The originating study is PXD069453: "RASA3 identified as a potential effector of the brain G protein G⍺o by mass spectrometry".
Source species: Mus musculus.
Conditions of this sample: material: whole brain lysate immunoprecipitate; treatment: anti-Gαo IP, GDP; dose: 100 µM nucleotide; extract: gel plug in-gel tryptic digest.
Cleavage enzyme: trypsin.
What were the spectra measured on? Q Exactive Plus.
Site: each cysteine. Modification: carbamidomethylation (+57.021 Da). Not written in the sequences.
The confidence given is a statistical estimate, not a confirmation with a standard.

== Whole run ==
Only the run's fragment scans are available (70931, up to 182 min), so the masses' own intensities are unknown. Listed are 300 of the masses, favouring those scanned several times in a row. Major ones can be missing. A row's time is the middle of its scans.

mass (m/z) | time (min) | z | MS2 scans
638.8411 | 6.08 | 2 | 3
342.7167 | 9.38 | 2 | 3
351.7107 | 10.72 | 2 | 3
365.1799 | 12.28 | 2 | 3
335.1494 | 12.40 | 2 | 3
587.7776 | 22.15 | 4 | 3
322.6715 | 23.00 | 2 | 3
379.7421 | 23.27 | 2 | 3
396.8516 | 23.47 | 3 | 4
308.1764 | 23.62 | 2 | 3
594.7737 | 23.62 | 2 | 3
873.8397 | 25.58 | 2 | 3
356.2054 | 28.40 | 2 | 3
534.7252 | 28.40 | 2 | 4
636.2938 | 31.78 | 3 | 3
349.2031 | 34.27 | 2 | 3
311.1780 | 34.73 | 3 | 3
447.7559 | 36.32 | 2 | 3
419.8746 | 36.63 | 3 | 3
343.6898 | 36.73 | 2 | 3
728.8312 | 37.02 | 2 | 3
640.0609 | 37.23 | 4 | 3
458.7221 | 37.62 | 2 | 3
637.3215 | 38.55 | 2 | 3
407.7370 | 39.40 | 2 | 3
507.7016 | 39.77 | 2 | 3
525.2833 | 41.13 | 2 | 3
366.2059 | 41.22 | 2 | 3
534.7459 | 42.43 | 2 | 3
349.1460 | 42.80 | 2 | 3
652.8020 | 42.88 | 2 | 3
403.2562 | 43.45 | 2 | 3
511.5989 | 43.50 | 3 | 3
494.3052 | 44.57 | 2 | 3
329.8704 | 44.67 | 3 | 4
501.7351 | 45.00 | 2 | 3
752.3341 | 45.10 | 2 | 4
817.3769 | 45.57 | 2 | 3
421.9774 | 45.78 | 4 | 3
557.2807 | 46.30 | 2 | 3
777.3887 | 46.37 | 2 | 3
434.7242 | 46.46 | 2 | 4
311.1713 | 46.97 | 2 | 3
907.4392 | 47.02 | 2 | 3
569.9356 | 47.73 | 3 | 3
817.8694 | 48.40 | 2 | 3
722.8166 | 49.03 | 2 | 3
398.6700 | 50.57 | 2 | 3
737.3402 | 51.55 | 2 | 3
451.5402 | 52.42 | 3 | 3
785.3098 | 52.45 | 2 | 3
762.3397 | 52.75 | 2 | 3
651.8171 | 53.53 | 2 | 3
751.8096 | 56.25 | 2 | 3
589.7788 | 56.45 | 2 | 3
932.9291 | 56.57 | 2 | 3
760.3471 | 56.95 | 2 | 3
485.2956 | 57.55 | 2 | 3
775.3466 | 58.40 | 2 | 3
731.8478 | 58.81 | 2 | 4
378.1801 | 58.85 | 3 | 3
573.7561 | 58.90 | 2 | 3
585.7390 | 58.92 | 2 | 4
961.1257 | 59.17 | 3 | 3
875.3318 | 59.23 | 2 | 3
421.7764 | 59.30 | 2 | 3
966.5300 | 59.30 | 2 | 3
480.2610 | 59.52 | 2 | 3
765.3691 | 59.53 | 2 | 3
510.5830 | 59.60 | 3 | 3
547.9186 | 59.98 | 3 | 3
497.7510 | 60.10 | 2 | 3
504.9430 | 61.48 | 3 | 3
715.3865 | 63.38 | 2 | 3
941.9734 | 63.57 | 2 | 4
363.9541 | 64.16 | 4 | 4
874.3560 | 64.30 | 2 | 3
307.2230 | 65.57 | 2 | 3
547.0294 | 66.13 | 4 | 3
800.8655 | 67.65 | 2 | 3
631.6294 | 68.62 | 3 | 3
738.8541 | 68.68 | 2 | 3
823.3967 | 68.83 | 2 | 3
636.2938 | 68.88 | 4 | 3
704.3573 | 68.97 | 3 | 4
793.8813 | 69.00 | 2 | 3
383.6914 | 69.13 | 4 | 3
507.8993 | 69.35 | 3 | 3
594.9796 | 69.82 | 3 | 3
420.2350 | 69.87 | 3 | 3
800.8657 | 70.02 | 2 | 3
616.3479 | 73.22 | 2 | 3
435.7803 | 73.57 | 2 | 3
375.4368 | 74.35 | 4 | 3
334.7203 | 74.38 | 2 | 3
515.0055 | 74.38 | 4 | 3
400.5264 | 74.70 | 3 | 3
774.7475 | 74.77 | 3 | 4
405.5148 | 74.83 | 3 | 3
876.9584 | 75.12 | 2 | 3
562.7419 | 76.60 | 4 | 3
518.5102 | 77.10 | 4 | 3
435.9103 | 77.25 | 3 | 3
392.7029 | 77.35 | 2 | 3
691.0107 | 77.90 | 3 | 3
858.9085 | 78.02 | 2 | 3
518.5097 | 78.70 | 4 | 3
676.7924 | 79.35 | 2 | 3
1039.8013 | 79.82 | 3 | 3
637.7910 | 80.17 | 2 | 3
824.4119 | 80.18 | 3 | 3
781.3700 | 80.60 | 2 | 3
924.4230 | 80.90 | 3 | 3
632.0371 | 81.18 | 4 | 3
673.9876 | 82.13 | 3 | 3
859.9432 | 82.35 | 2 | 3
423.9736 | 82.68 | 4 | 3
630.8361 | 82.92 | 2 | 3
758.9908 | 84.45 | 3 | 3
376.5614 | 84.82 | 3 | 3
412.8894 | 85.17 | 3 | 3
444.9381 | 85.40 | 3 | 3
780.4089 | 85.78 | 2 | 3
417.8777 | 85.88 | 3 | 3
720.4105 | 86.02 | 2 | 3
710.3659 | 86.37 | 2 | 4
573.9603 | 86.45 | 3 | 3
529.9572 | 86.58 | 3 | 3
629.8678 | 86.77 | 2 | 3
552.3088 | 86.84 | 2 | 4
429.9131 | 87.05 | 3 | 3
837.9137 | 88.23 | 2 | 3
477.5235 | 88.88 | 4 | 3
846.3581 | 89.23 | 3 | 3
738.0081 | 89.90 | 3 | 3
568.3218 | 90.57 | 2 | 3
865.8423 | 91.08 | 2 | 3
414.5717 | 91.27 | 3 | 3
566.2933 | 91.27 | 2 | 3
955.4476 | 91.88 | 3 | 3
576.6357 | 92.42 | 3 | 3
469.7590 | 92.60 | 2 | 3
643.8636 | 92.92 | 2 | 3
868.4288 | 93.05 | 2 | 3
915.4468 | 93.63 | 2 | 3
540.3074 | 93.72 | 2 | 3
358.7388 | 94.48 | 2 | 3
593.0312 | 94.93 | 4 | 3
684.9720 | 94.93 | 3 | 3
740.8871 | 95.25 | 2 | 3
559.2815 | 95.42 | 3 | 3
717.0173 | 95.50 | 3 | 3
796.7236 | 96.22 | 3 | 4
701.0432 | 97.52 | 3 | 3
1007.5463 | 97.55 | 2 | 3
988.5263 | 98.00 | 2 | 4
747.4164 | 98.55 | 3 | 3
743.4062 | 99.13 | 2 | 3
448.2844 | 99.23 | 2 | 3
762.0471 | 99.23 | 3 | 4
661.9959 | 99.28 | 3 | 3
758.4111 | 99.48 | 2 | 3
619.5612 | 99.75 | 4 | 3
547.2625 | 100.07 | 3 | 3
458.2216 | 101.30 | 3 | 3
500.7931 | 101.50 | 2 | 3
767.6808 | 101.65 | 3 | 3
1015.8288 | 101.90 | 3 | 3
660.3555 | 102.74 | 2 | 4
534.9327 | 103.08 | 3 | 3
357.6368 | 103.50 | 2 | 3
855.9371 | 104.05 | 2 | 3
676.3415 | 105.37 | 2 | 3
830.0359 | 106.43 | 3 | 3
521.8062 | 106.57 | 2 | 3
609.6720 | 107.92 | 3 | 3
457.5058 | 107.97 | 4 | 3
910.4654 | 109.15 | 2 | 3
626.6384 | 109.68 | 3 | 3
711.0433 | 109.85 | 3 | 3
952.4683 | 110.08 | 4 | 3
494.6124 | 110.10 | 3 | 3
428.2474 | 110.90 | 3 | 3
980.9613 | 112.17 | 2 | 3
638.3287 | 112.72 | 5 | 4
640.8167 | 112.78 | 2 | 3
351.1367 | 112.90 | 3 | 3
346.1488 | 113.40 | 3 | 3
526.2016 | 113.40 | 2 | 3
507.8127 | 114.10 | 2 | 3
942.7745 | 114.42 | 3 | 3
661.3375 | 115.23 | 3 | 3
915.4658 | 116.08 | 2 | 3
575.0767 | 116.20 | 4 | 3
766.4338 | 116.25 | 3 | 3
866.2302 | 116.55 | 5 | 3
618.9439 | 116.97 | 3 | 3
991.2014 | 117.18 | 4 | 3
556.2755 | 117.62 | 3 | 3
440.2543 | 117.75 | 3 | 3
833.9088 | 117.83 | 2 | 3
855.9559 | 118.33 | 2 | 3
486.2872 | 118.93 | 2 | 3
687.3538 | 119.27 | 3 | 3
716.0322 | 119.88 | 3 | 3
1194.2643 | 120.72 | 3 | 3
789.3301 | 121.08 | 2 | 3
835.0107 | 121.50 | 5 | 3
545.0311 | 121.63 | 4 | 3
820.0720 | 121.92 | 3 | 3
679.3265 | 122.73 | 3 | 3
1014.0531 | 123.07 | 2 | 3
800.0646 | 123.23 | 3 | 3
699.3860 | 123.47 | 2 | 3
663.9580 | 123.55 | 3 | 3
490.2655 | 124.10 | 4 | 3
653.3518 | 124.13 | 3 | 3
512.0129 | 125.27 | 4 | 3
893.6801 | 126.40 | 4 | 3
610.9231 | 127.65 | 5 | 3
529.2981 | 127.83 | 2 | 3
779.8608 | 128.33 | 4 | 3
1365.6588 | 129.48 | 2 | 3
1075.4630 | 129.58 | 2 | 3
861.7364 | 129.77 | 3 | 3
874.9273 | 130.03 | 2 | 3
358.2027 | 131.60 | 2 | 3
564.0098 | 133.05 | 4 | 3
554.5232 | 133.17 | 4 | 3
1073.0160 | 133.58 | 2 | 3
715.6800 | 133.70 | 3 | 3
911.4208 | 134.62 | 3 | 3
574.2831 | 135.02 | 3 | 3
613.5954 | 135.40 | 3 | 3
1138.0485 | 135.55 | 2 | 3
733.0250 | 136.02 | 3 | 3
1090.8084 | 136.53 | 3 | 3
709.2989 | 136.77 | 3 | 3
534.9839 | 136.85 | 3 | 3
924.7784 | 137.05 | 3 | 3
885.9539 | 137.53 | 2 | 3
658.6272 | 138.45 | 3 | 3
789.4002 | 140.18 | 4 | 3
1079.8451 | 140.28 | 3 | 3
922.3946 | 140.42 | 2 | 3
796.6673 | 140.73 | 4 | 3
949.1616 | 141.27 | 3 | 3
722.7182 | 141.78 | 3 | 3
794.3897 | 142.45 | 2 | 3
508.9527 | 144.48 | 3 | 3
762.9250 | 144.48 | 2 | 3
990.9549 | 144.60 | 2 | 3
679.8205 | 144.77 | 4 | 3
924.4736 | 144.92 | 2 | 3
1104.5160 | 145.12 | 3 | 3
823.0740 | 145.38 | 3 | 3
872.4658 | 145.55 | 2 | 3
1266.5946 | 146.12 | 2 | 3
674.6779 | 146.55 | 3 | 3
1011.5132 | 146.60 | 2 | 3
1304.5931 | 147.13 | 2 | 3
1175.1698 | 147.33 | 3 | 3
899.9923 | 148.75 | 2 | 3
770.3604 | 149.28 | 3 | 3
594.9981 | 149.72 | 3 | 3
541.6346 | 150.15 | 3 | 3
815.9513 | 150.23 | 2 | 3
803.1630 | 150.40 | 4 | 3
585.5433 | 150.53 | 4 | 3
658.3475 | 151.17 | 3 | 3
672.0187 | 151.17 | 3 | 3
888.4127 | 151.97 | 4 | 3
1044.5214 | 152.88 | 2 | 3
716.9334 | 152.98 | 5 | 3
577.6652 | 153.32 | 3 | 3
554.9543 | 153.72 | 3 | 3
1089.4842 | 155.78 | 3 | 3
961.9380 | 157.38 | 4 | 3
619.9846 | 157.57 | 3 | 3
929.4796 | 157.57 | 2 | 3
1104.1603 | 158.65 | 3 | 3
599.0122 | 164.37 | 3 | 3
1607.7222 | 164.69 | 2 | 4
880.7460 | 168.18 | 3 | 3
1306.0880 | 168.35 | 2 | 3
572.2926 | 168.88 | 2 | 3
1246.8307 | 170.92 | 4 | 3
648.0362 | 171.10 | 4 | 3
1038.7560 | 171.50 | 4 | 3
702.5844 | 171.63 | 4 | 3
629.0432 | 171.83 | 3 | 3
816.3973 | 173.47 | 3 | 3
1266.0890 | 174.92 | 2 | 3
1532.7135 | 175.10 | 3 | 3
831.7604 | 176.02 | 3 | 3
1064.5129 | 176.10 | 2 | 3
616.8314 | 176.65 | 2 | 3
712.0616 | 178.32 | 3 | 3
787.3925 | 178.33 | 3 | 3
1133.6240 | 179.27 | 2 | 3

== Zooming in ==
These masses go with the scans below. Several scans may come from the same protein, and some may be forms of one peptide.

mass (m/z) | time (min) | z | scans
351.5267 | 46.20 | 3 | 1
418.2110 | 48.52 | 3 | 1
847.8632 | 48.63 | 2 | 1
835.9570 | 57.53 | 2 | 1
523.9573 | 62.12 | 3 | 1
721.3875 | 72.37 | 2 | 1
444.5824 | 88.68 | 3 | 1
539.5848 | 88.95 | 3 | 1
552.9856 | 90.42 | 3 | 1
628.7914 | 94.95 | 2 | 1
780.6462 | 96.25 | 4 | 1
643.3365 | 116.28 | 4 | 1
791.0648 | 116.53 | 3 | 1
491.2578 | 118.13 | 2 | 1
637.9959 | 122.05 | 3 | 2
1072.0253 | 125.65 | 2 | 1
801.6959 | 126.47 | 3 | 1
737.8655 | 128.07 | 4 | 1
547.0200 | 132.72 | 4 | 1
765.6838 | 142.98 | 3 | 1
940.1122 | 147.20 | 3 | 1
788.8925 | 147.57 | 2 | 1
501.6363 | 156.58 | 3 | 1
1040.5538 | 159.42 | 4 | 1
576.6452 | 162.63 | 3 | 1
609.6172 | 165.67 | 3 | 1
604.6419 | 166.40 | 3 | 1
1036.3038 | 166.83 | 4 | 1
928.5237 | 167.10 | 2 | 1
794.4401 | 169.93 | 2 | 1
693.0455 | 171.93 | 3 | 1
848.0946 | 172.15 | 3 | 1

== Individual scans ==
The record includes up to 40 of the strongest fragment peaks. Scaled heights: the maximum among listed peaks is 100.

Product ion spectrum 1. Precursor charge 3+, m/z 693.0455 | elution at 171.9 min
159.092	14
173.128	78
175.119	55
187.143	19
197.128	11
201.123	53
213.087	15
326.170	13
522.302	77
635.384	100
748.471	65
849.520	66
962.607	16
Call: SLSNPDIASETLTLLSFLR, probability 0.90
Peak labels: y_1 +R at 175.119, y_4 +SFL at 522.302, y_5 +L at 635.384, y_6 +L at 748.471, y_7 +T at 849.520, y_8 +L at 962.607, b_2 +SL at 201.123, a_2 at 173.128, internal PD at 213.087, internal PDI at 326.170

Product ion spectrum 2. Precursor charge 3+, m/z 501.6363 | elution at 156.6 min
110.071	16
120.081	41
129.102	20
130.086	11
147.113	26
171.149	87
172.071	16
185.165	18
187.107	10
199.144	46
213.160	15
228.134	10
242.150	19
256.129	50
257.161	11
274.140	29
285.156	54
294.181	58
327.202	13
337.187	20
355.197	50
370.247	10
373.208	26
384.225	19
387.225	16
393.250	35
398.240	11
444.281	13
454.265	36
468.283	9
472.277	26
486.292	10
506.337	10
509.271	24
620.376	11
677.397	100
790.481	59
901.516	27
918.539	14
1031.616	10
Call: VVSSVLQLGNIVFK, probability 0.99
Peak labels: y_1 +K at 147.113, y_2 +F at 294.181, y_3 +V at 393.250, y_4 +I at 506.337, y_5 +N at 620.376, y_6 +G at 677.397, y_7 +L at 790.481, y_8 +Q at 918.539, y_9 +L at 1031.616, b_2 +VV at 199.144, b_4 +SS at 373.208, b_5 +V at 472.277, y_1-H2O at 129.102, y_1-NH3 at 130.086, y_8-NH3 at 901.516, b_4-H2O at 355.197, b_5-H2O at 454.265, a_2 at 171.149, a_5 at 444.281, internal GN at 172.071, internal VL-CO at 185.165, internal VS at 187.107, internal VL at 213.160, internal NI at 228.134, internal LQ at 242.150, internal VSS-H2O at 256.129, internal VSS at 274.140, internal LGN at 285.156, internal NIV at 327.202, internal GNIV at 384.225, internal SSVL at 387.225, internal LGNI at 398.240, immonium F at 120.081

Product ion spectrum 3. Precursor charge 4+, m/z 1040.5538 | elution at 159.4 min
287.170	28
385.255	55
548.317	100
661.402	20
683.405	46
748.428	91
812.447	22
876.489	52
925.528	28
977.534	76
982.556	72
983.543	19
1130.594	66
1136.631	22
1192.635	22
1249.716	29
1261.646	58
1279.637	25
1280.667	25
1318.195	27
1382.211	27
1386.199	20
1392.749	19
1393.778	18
Call: TGKPLSVELGPGIM(ox)GAIFDGIQ(deam)RPLSDISSQTQSIYIPR, probability 0.75 or TGKPLSVELGP(ox)GIMGAIFDGIQ(deam)RPLSDISSQTQSIYIPR, probability 0.10 or another sequence or form, probability 0.15
Peak labels, taking the likeliest candidate: y_3 +IPR at 385.255, y_4 +Y at 548.317, y_5 +I at 661.402, y_6 +S at 748.428, y_7 +Q at 876.489, y_8 +T at 977.534, y_10 +SQ at 1192.635, y_12 +IS at 1392.749, y_20(2+) at 1130.594, y_22(2+) +FD at 1261.646, y_23(2+) +I at 1318.195, y_25(2+) +GA at 1382.211, b_3 +TGK at 287.170, b_7 at 683.405, b_8 +E at 812.447, b_9 +L at 925.528, b_10 +G at 982.556, b_12 +PG at 1136.631, b_13 +I at 1249.716

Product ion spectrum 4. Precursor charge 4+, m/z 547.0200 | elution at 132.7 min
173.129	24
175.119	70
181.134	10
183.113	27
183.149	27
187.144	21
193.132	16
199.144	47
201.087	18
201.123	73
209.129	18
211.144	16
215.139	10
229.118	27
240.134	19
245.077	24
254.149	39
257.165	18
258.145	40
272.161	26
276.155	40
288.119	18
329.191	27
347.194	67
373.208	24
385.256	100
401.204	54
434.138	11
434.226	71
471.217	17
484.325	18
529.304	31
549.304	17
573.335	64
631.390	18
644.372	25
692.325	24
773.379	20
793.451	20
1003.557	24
Call: (ac)-ALDEYYDKHFTEFVPLR, probability 0.35 or another sequence or form, probability 0.65
Peak labels: y_1 +R at 175.119, y_3 +PL at 385.256, y_3(2+) at 193.132, y_4 +V at 484.325, y_5 +F at 631.390, b_2-H2O at 209.129, a_2 at 199.144

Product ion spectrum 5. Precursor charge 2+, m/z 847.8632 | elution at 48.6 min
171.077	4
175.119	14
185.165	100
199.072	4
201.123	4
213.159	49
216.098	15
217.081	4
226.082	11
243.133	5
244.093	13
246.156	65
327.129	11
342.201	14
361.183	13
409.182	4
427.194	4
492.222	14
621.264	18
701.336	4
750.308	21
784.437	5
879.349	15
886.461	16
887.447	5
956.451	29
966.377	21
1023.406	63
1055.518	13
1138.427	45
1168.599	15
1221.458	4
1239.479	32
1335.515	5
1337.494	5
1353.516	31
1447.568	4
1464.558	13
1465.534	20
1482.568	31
Call: VIENTDGSEEEMDAR, probability 0.99
Peak labels: y_1 +R at 175.119, y_2 +A at 246.156, y_3 +D at 361.183, y_4 +M at 492.222, y_5 +E at 621.264, y_6 +E at 750.308, y_7 +E at 879.349, y_8 +S at 966.377, y_9 +G at 1023.406, y_10 +D at 1138.427, y_11 +T at 1239.479, y_12 +N at 1353.516, y_13 +E at 1482.568, b_2 +VI at 213.159, b_3 +E at 342.201, y_11-H2O at 1221.458, y_12-H2O at 1335.515, y_13-H2O at 1464.558, y_13-NH3 at 1465.534, a_2 at 185.165, internal TD-H2O at 199.072, internal NT at 216.098, internal TD at 217.081, internal EN-H2O at 226.082, internal IE at 243.133, internal EN at 244.093

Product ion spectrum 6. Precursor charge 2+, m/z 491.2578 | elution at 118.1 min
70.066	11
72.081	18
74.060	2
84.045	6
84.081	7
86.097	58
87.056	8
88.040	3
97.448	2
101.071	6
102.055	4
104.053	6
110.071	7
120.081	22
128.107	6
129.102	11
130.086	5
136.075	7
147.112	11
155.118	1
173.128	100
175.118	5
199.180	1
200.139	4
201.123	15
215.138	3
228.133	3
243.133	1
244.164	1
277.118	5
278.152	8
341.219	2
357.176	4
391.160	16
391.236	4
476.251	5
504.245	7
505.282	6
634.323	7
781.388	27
Call: SIFENLMK, probability 0.99
Peak labels: y_1 +K at 147.112, y_2 +M at 278.152, y_3 +L at 391.236, y_4 +N at 505.282, y_5 +E at 634.323, y_6 +F at 781.388, b_2 +SI at 201.123, y_1-H2O at 129.102, y_1-NH3 at 130.086, a_2 at 173.128, internal NL-CO at 200.139, internal NL at 228.133, internal FE at 277.118, internal ENL at 357.176, internal FEN at 391.160, internal IFEN at 504.245, immonium E-H2O at 84.045, immonium K-NH3 at 84.081, immonium L/I at 86.097, immonium N at 87.056, immonium E at 102.055, immonium M at 104.053, immonium F at 120.081

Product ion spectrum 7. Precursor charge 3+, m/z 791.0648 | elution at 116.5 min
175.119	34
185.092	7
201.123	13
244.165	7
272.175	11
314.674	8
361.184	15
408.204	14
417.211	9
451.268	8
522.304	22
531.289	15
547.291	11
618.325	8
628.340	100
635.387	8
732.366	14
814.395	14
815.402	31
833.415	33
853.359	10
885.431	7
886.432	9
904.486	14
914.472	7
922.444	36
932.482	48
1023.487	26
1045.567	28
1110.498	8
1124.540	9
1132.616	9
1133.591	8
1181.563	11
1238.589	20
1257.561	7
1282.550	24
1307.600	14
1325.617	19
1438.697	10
Call: IGGASSRGENSYGLETVCKDIR at M+2, probability 0.50 or another sequence or form, probability 0.50
Peak labels: y_1 +R at 175.119, y_9 at 1133.591, b_9 at 815.402, b_9(2+) at 408.204, y_14-H2O(2+) at 833.415

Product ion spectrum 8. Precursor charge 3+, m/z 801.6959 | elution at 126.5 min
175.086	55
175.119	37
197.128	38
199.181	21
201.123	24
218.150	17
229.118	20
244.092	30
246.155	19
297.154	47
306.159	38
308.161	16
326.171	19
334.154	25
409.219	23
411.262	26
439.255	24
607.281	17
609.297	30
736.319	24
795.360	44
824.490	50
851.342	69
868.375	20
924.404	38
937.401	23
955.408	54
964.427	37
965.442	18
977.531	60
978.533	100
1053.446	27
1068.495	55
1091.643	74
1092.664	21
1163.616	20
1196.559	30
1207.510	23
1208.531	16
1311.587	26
Call: (pyro)-QLEDERNSLQDQLDEEMEAK, probability 0.99
Peak labels: y_2 +AK at 218.150, y_5 +EME at 607.281, y_6 +E at 736.319, y_7 +D at 851.342, y_8 +L at 964.427, y_10 +DQ at 1207.510, b_7 at 868.375, b_8 +S at 955.408, b_9 +L at 1068.495, b_10 +Q at 1196.559, b_11 +D at 1311.587, y_2-NH3 at 201.123, b_8-H2O at 937.401, a_2 at 197.128, a_3 at 326.171

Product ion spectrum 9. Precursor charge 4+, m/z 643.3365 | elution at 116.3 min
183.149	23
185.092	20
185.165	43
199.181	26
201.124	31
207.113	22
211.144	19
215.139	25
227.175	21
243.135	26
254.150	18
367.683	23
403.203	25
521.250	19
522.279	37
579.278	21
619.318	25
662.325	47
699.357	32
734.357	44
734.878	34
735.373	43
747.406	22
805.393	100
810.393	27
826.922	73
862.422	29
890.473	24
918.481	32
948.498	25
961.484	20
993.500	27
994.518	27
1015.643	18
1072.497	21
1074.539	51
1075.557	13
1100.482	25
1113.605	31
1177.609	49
Call: HRIDPDAIPSPIQVIEDDRNNR, probability 0.90
Peak labels: y_3 +NNR at 403.203, y_12(2+) at 734.878, y_14(2+) +PS at 826.922, b_4 at 522.279, b_5(3+) +P at 207.113, b_6 +D at 734.357, b_6(2+) at 367.683, b_7 +A at 805.393, b_8 +I at 918.481, b_19-H2O(2+) at 1075.557

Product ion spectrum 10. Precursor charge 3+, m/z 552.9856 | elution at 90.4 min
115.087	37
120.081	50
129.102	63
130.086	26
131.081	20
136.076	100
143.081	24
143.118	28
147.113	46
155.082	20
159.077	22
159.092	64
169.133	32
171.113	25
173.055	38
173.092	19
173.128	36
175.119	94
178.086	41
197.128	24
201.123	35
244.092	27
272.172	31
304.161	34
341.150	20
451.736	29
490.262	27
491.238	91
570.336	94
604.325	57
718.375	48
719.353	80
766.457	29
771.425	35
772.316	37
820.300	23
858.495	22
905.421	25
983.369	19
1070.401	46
Call: LSQPAPPISPVPVAQR, probability 0.90
Peak labels: y_1 +R at 175.119, y_5 at 570.336, y_7 +PV at 766.457, b_2 +LS at 201.123, a_2 at 173.128

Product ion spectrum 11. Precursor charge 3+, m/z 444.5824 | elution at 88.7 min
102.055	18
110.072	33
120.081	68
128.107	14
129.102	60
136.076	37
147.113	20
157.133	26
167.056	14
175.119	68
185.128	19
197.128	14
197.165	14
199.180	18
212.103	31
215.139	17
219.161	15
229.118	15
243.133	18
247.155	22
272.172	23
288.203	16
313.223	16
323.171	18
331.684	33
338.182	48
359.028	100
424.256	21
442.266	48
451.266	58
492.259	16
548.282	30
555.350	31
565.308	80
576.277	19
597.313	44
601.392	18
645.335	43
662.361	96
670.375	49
Call: KALELDPNLYR, probability 0.99
Peak labels: y_1 +R at 175.119, y_2 +Y at 338.182, y_3 +L at 451.266, y_4 +N at 565.308, y_5 +P at 662.361, y_5(2+) at 331.684, b_3 +KAL at 313.223, b_4 +E at 442.266, b_5 +L at 555.350, b_6 +D at 670.375, y_4-NH3 at 548.282, y_5-NH3 at 645.335, y_5-NH3(2+) at 323.171, b_4-H2O at 424.256, internal AL-CO at 157.133, internal AL at 185.128, internal PN at 212.103, internal LE-CO at 215.139, internal LD at 229.118, internal LE at 243.133, immonium E at 102.055, immonium Y at 136.076

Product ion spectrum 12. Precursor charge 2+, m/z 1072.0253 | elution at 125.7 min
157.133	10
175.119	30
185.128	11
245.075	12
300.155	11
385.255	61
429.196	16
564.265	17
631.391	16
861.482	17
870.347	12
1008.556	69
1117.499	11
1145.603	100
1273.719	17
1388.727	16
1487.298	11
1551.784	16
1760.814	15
Call: ALDEYYDKHFTEFVPLR, probability 0.99
Peak labels: y_1 +R at 175.119, y_3 +PL at 385.255, y_5 +FV at 631.391, y_7 +TE at 861.482, y_8 +F at 1008.556, y_9 +H at 1145.603, y_11 +DK at 1388.727, y_12 +Y at 1551.784, b_2 +AL at 185.128, b_3 +D at 300.155, b_4 +E at 429.196, b_7 +YYD at 870.347, b_9-H2O at 1117.499, a_2 at 157.133, internal DE at 245.075

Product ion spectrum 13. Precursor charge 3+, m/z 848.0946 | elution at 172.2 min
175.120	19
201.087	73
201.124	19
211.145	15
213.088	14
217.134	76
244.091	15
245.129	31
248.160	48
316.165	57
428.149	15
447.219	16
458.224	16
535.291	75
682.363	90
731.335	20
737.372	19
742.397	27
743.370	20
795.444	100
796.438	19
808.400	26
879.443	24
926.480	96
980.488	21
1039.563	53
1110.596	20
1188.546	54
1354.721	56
Call: AELGSPLYNNEPFAIMLFGMVTK, probability 0.99
Peak labels: y_2 +TK at 248.160, y_5 +GMV at 535.291, y_6 +F at 682.363, y_7 +L at 795.444, y_8 +M at 926.480, y_9 +I at 1039.563, y_10 +A at 1110.596, y_12 +PF at 1354.721, y_13(2+) +E at 742.397, b_2 +AE at 201.087, b_5 +LGS at 458.224, b_11 at 1188.546, internal VT at 201.124, internal PL at 211.145, internal PF-CO at 217.134, internal NE at 244.091, internal PF at 245.129, internal PFA at 316.165, internal PLYNNE at 731.335

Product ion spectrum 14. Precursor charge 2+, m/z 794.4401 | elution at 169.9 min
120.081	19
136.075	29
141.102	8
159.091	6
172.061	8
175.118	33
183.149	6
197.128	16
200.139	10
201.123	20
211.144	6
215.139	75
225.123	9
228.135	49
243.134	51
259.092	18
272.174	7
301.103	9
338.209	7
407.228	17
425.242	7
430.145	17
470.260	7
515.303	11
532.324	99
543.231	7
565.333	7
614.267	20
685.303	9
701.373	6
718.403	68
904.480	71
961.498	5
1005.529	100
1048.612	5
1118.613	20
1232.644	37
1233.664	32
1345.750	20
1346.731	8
Call: EILNLTWWPLFR, probability 0.99
Peak labels: y_1 +R at 175.118, y_4 +PLF at 532.324, y_5 +W at 718.403, y_6 +W at 904.480, y_7 +T at 1005.529, y_8 +L at 1118.613, y_9 +N at 1232.644, y_10 +L at 1345.750, b_2 +EI at 243.134, b_4 +LN at 470.260, y_5-NH3 at 701.373, b_2-H2O at 225.123, b_3-H2O at 338.209, b_5-H2O at 565.333, a_2 at 215.139, internal PL-CO at 183.149, internal LN-CO at 200.139, internal PL at 211.144, internal LN at 228.135, immonium F at 120.081, immonium W at 159.091

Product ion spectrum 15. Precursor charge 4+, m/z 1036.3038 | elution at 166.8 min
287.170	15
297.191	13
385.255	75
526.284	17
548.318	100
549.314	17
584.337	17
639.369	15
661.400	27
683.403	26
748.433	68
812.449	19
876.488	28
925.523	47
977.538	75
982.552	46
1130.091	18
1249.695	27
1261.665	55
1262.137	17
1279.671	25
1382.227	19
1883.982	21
Call: TGKPLSVELGPGIMGAIFDGIQRPLSDISSQTQSIYIPR, probability 0.90
Peak labels: y_3 +IPR at 385.255, y_4 +Y at 548.318, y_5 +I at 661.400, y_6 +S at 748.433, y_7 +Q at 876.488, y_8 +T at 977.538, y_11 +SSQ at 1279.671, y_20(2+) at 1130.091, b_3 +TGK at 287.170, b_6 +PLS at 584.337, b_7 +V at 683.403, b_8 +E at 812.449, b_9 +L at 925.523, b_10 +G at 982.552, b_13 +PGI at 1249.695, b_19 at 1883.982, y_11-H2O at 1261.665, internal PLSVE at 526.284, internal PLSVEL at 639.369

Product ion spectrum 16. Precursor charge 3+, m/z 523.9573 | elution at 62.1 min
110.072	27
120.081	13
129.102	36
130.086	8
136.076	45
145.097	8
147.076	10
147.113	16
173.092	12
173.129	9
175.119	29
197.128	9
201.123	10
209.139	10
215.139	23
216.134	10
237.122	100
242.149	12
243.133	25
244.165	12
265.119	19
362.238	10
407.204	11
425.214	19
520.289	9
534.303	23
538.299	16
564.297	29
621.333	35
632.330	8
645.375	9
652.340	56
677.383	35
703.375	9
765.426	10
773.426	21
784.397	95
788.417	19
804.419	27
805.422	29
Call: HVSTLNIQLSDSKK, probability 0.99
Peak labels: y_1 +K at 147.113, y_3 +SK at 362.238, y_5 +SD at 564.297, y_6 +L at 677.383, b_4 at 425.214, b_5 +L at 538.299, b_6 +N at 652.340, b_7 +I at 765.426, y_1-H2O at 129.102, y_1-NH3 at 130.086, y_7-NH3 at 788.417, b_4-H2O at 407.204, b_5-H2O at 520.289, b_13-H2O(2+) at 703.375, a_2 at 209.139, immonium H at 110.072

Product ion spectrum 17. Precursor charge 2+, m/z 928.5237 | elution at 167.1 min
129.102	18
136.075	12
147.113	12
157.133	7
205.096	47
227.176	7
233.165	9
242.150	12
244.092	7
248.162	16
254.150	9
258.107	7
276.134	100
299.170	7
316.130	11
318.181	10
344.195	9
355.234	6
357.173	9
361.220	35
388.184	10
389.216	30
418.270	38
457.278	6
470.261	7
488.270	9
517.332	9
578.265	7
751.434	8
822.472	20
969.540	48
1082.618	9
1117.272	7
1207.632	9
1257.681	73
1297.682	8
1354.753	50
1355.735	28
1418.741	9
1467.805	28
Call: FGAILGNTIFASFVGITK, probability 0.99
Peak labels: y_1 +K at 147.113, y_2 +T at 248.162, y_4 +GI at 418.270, y_5 +V at 517.332, y_7 +SF at 751.434, y_8 +A at 822.472, y_9 +F at 969.540, y_10 +I at 1082.618, y_13 +GNT at 1354.753, y_14 +L at 1467.805, b_2 +FG at 205.096, b_3 +A at 276.134, b_4 +I at 389.216, y_1-H2O at 129.102, a_4 at 361.220, internal IL at 227.176, internal GAI at 242.150, internal GAIL at 355.234

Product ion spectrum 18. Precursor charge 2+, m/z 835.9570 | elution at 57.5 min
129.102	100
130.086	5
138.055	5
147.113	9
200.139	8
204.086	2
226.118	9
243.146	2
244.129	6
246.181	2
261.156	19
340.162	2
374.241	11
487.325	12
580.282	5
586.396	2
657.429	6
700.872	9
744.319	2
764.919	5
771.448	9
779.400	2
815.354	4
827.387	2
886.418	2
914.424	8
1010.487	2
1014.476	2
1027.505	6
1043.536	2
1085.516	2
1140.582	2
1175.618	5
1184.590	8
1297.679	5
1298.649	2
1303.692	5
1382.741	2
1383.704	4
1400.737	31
Call: AAKPGANSTTDAVLLNK, probability 0.99
Peak labels: y_1 +K at 147.113, y_2 +N at 261.156, y_3 +L at 374.241, y_4 +L at 487.325, y_5 +V at 586.396, y_6 +A at 657.429, y_11 at 1175.618, y_13 +GA at 1303.692, y_14 +P at 1400.737, y_14(2+) at 700.872, y_15(2+) +K at 764.919, b_11 at 1014.476, b_12 +A at 1085.516, b_13 +V at 1184.590, b_14 +L at 1297.679, y_1-H2O at 129.102, y_1-NH3 at 130.086, y_2-H2O at 243.146, y_2-NH3 at 244.129, y_14-H2O at 1382.741, y_14-NH3 at 1383.704, internal AK at 200.139, internal PGA at 226.118, internal PGAN at 340.162

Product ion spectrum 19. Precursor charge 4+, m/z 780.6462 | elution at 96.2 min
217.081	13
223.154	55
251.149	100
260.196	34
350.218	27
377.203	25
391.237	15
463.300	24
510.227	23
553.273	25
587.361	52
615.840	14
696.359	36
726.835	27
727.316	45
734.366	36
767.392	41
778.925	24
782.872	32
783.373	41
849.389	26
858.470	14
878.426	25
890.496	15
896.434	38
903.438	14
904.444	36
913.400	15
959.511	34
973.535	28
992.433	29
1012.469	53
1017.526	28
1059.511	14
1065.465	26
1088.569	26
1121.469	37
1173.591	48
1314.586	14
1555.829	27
Call: HLCTNTWVHSTNIPIDKEEEKPVMLK, probability 0.90
Peak labels: y_2 +LK at 260.196, y_3 +M at 391.237, y_5 +PV at 587.361, y_8 +EEK at 973.535, y_10(2+) +KE at 615.840, y_13 +PID at 1555.829, b_2 +HL at 251.149, b_6 at 727.316, b_7 +W at 913.400, b_8 +V at 1012.469, b_13(2+) at 782.872, a_2 at 223.154, b_13(2+) iso1 at 783.373

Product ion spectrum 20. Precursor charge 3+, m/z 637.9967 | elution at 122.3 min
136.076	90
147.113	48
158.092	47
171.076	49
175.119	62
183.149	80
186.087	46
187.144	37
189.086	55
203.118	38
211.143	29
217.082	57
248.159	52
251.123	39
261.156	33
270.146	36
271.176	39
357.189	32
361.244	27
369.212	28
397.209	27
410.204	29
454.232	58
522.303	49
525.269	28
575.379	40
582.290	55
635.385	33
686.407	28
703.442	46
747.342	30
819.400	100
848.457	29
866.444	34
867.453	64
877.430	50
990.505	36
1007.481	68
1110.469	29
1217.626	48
Call: TDDYGRDLSSVQTLLTK, probability 0.90
Peak labels: y_1 +K at 147.113, y_2 +T at 248.159, y_3 +L at 361.244, y_5 +TL at 575.379, y_6 +Q at 703.442, y_15(2+) at 848.457, b_2 +TD at 217.082, b_10 at 1110.469, y_6-NH3 at 686.407, a_2 at 189.086, immonium Y at 136.076

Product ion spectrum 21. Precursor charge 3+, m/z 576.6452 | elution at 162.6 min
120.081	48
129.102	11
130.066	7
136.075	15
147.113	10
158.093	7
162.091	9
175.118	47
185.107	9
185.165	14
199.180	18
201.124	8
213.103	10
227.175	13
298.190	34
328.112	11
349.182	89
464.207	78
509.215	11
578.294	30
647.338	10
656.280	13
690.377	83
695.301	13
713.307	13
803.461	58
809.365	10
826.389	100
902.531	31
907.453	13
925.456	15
Call: GPDDLQSLVLLLDSSR, probability 0.90
Peak labels: y_1 +R at 175.118, y_3 +SS at 349.182, y_4 +D at 464.207, y_6 +LL at 690.377, y_7 +L at 803.461, y_8 +V at 902.531, b_7 at 713.307, b_8 +L at 826.389, b_9 +V at 925.456, y_1-NH3 at 158.093, b_7-H2O at 695.301, b_8-NH3 at 809.365, b_9-H2O at 907.453, internal LL-CO at 199.180, internal SL at 201.124, internal LL at 227.175, internal PDD at 328.112

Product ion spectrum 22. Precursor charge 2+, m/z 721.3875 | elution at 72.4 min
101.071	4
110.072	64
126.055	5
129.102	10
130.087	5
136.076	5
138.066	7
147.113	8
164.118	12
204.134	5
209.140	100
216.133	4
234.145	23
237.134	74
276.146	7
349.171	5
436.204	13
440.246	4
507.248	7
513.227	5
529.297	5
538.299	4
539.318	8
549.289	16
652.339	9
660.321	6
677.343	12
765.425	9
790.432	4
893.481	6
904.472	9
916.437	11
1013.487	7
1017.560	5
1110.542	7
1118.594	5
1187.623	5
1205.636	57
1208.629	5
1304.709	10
Relative to scan 16, the neutral mass is about 128.09 Da lighter. Shared peaks include that scan's b_5, b_6, b_7 and y_1. Moved by the same mass: scan 16's y_3 to 234.145 (y_2 here), y_5 to 436.204 (y_4 here), y_6 to 549.289 (y_5 here).
Call: HVSTLNIQLSDSK, probability 0.99
Peak labels: y_1 +K at 147.113, y_2 +S at 234.145, y_3 +D at 349.171, y_4 +S at 436.204, y_5 +L at 549.289, y_6 +Q at 677.343, y_7 +I at 790.432, y_8 +N at 904.472, y_9 +L at 1017.560, y_10 +T at 1118.594, y_11 +S at 1205.636, y_12 +V at 1304.709, b_2 +HV at 237.134, b_5 +STL at 538.299, b_6 +N at 652.339, b_7 +I at 765.425, b_8 +Q at 893.481, b_11 +LSD at 1208.629, y_1-H2O at 129.102, y_1-NH3 at 130.087, y_2-H2O at 216.133, y_6-NH3 at 660.321, y_11-H2O at 1187.623, a_2 at 209.140, immonium Q at 101.071, immonium H at 110.072
Looks chimeric with: VPSALAPASQEPPPAASAEADGK/3 at m/z 721.03, with y_2 at 204.134, b_6 at 539.318, y_10 at 916.437, y_11 at 1013.487, y_12 at 1110.542

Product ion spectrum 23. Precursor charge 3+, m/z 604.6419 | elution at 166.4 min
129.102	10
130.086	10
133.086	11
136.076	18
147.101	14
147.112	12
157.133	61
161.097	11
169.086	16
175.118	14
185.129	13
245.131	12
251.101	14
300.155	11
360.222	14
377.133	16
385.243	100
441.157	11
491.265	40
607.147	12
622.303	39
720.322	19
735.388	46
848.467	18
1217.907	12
Call: AIDYEQMLLLMMNVK, probability 0.99
Peak labels: y_1 +K at 147.112, y_3 +NV at 360.222, y_4 +M at 491.265, y_5 +M at 622.303, y_6 +L at 735.388, y_7 +L at 848.467, b_2 +AI at 185.129, b_3 +D at 300.155, b_6 +YEQ at 720.322, y_1-H2O at 129.102, y_1-NH3 at 130.086, a_2 at 157.133, internal ML at 245.131, internal MMN at 377.133, immonium Y at 136.076

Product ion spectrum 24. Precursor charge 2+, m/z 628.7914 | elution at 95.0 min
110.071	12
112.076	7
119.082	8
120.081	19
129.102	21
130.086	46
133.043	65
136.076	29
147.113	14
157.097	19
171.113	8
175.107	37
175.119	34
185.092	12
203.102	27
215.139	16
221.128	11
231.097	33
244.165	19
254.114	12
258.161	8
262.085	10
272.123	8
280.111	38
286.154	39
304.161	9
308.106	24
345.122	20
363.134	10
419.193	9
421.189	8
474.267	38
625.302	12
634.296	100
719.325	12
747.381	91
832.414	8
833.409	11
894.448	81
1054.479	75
Call: TTCFICGLER, probability 0.99
Peak labels: y_1 +R at 175.119, y_2 +E at 304.161, y_4 +GL at 474.267, y_5 +C at 634.296, y_6 +I at 747.381, y_7 +F at 894.448, y_8 +C at 1054.479, b_2 +TT at 203.102, b_3 +C at 363.134, y_2-H2O at 286.154, b_2-H2O at 185.092, b_3-H2O at 345.122, a_2 at 175.107, internal GL at 171.113, internal TC at 262.085, internal CF-CO at 280.111, internal CF at 308.106, internal CFI at 421.189, immonium F at 120.081, immonium C(cam) at 133.043

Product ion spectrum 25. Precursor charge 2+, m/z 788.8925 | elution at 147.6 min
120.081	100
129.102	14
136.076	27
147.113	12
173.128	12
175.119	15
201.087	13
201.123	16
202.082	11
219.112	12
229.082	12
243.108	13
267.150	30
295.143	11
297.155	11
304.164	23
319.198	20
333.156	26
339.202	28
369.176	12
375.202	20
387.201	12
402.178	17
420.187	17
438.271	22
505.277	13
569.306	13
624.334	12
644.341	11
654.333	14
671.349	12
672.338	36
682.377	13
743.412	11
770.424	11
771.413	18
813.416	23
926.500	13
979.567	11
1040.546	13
Call: FFNQNIMSYITAK, probability 0.99
Peak labels: y_1 +K at 147.113, y_3 +TA at 319.198, y_6 +SYI at 682.377, y_7 +M at 813.416, y_8 +I at 926.500, y_9 +N at 1040.546, b_2 +FF at 295.143, y_1-H2O at 129.102, y_2-NH3 at 201.123, a_2 at 267.150, immonium F at 120.081, immonium Y at 136.076

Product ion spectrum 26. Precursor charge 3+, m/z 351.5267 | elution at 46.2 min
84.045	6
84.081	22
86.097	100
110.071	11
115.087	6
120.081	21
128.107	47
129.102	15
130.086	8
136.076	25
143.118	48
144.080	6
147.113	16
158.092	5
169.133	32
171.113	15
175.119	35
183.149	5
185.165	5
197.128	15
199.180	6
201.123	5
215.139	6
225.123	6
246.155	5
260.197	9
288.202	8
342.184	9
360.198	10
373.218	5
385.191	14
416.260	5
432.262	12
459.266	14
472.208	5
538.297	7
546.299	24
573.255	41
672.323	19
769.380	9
Call: AVLPVTCHR, probability 0.99
Peak labels: y_1 +R at 175.119, y_3 +CH at 472.208, y_4 +T at 573.255, y_5 +V at 672.323, y_6 +P at 769.380, y_6(2+) at 385.191, b_2 +AV at 171.113, y_1-NH3 at 158.092, a_2 at 143.118, internal PV-CO at 169.133, internal PV at 197.128, internal VT at 201.123, immonium L/I at 86.097, immonium H at 110.071

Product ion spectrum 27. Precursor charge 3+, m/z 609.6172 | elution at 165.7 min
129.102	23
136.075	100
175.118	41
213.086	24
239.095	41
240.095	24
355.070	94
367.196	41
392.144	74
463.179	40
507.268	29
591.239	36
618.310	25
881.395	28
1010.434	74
Call: (ac)-ADYAQLLEDMQNAFR, probability 0.90
Peak labels: y_1 +R at 175.118, y_4 +NAF at 507.268, y_7 +DMQ at 881.395, y_8 +E at 1010.434, b_3 +(ac)-ADY at 392.144, b_4 +A at 463.179, b_5 +Q at 591.239, immonium Y at 136.075

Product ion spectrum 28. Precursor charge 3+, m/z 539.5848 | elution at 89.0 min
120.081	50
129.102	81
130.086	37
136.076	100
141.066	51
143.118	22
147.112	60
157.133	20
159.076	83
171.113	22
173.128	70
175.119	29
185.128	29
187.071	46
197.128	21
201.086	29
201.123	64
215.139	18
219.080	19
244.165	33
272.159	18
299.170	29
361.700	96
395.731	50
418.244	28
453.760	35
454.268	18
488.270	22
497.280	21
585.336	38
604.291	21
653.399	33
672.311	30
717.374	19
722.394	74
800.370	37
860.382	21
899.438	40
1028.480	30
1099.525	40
Call: GEMSLAEVQCHLDK, probability 0.99
Peak labels: y_1 +K at 147.112, y_5 at 672.311, y_6 +Q at 800.370, y_7 +V at 899.438, y_8 +E at 1028.480, y_9 +A at 1099.525, b_2 +GE at 187.071, y_1-H2O at 129.102, y_1-NH3 at 130.086, a_2 at 159.076, internal SLA at 272.159

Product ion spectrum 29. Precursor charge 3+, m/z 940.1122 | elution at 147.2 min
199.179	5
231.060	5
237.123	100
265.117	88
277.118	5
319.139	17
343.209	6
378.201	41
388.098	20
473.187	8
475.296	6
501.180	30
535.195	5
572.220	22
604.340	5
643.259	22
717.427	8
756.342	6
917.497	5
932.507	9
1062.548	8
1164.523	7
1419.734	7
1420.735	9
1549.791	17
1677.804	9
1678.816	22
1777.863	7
Call: no peptide assigned

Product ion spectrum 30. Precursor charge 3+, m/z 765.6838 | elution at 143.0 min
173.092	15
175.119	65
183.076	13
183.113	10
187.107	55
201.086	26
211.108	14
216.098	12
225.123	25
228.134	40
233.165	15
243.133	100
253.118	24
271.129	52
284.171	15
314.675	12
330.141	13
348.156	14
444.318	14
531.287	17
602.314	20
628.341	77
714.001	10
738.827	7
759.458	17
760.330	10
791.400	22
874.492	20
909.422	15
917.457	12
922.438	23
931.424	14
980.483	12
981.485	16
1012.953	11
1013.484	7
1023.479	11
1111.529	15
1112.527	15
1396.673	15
Call: not identified

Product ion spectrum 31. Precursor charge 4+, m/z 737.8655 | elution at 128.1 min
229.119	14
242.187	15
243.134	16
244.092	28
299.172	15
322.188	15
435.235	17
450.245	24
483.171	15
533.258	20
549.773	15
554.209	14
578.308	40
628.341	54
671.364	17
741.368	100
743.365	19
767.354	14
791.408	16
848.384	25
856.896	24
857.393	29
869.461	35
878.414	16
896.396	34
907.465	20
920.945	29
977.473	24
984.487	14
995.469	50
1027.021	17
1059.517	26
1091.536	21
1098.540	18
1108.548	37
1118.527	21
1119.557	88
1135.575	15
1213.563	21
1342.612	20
Call: not identified

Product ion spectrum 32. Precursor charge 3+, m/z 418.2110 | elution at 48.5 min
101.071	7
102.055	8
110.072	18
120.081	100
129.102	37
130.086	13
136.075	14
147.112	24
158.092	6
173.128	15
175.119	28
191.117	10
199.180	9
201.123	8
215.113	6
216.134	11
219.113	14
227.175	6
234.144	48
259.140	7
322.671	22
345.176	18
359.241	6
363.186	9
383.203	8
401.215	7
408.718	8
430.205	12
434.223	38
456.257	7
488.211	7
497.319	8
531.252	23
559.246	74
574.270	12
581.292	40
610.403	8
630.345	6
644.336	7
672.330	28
Call: ASRDEIFAT(fo)SK, probability 0.90
Peak labels: y_1 +K at 147.112, y_2 +S at 234.144, y_3 +T(fo) at 363.186, y_4 +A at 434.223, y_5 +F at 581.292, b_3(2+) +ASR at 158.092, b_4 +D at 430.205, b_5 +E at 559.246, b_6 +I at 672.330, y_1-H2O at 129.102, y_1-NH3 at 130.086, y_2-H2O at 216.134, y_3-H2O at 345.176, a_5 at 531.252, a_6 at 644.336, internal FA-CO at 191.117, internal FA at 219.113, internal SRDE at 488.211, immonium E at 102.055, immonium F at 120.081

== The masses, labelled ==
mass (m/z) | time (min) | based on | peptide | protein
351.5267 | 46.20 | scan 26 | AVLPVTCHR | Dock7
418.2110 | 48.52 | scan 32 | ASRDEIFAT(fo)SK | Myh11
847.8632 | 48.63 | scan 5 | VIENTDGSEEEMDAR | Myh11
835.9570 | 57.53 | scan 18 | AAKPGANSTTDAVLLNK | Itpr1
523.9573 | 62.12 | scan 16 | HVSTLNIQLSDSKK | Myh11
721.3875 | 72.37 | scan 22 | HVSTLNIQLSDSK | Myh11
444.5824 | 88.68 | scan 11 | KALELDPNLYR | Myh11
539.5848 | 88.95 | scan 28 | GEMSLAEVQCHLDK | Itpr1
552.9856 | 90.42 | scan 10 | LSQPAPPISPVPVAQR | Tprn
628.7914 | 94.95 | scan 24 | TTCFICGLER | Itpr1 (or a close relative)
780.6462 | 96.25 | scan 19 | HLCTNTWVHSTNIPIDKEEEKPVMLK | Itpr1
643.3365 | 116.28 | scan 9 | HRIDPDAIPSPIQVIEDDRNNR | Sec24c
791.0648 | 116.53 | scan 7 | IGGASSRGENSYGLETVCKDIR at M+2 (only a guess) | Mtmr2, if the peptide is right
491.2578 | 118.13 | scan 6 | SIFENLMK | Mtmr2
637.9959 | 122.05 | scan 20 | TDDYGRDLSSVQTLLTK | Sptan1
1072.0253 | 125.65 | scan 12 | ALDEYYDKHFTEFVPLR | Atp6v1a
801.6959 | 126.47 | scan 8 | (pyro)-QLEDERNSLQDQLDEEMEAK | Myh11
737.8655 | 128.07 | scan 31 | no label | -
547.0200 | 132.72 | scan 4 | (ac)-ALDEYYDKHFTEFVPLR (only a guess) | Atp6v1a, if the peptide is right
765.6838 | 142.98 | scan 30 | no label | -
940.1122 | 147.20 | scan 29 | no label | -
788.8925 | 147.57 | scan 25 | FFNQNIMSYITAK | Strip1
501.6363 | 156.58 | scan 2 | VVSSVLQLGNIVFK | Myh11
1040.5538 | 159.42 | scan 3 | TGKPLSVELGPGIM(ox)GAIFDGIQ(deam)RPLSDISSQTQSIYIPR (site uncertain) | Atp6v1a
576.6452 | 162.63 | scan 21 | GPDDLQSLVLLLDSSR | Sarm1
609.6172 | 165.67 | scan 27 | (ac)-ADYAQLLEDMQNAFR | Atp6v1a
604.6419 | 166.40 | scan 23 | AIDYEQMLLLMMNVK | Vps50
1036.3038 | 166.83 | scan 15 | TGKPLSVELGPGIMGAIFDGIQRPLSDISSQTQSIYIPR | Atp6v1a
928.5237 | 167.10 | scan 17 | FGAILGNTIFASFVGITK | Sv2b
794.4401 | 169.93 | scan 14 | EILNLTWWPLFR | Slc24a2 (or a close relative)
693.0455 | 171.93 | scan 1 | SLSNPDIASETLTLLSFLR | Arhgef17
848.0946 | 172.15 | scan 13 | AELGSPLYNNEPFAIMLFGMVTK | Strip1

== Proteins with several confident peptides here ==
- Scans 2, 5, 8, 11, 16, 22 and 32: 7 peptides of Myosin-11 (Myh11, O08638). These scans cover residues 349-362, 752-762, 1340-1359, 1365-1378, 1666-1676 and 1947-1961 of its 1972 residues.
- Scans 3, 12, 15 and 27: 3 peptides of V-type proton ATPase catalytic subunit A (Atp6v1a, P50516). These scans cover residues 82-120, 460-476 and 599-613 of its 617 residues. Scan 4 may belong here too.
- Scans 13 and 25: 2 peptides of Striatin-interacting protein 1 (Strip1, Q8C079). These scans cover residues 250-272 and 616-628 of its 837 residues.
- Scans 18, 19, 24 and 28: 4 peptides of Inositol 1,4,5-trisphosphate-gated calcium channel ITPR1 (Itpr1, P11881). These scans cover residues 75-91, 392-417, 1787-1800 and 2608-2617 of its 2749 residues. 1 of the peptides could also come from a close relative.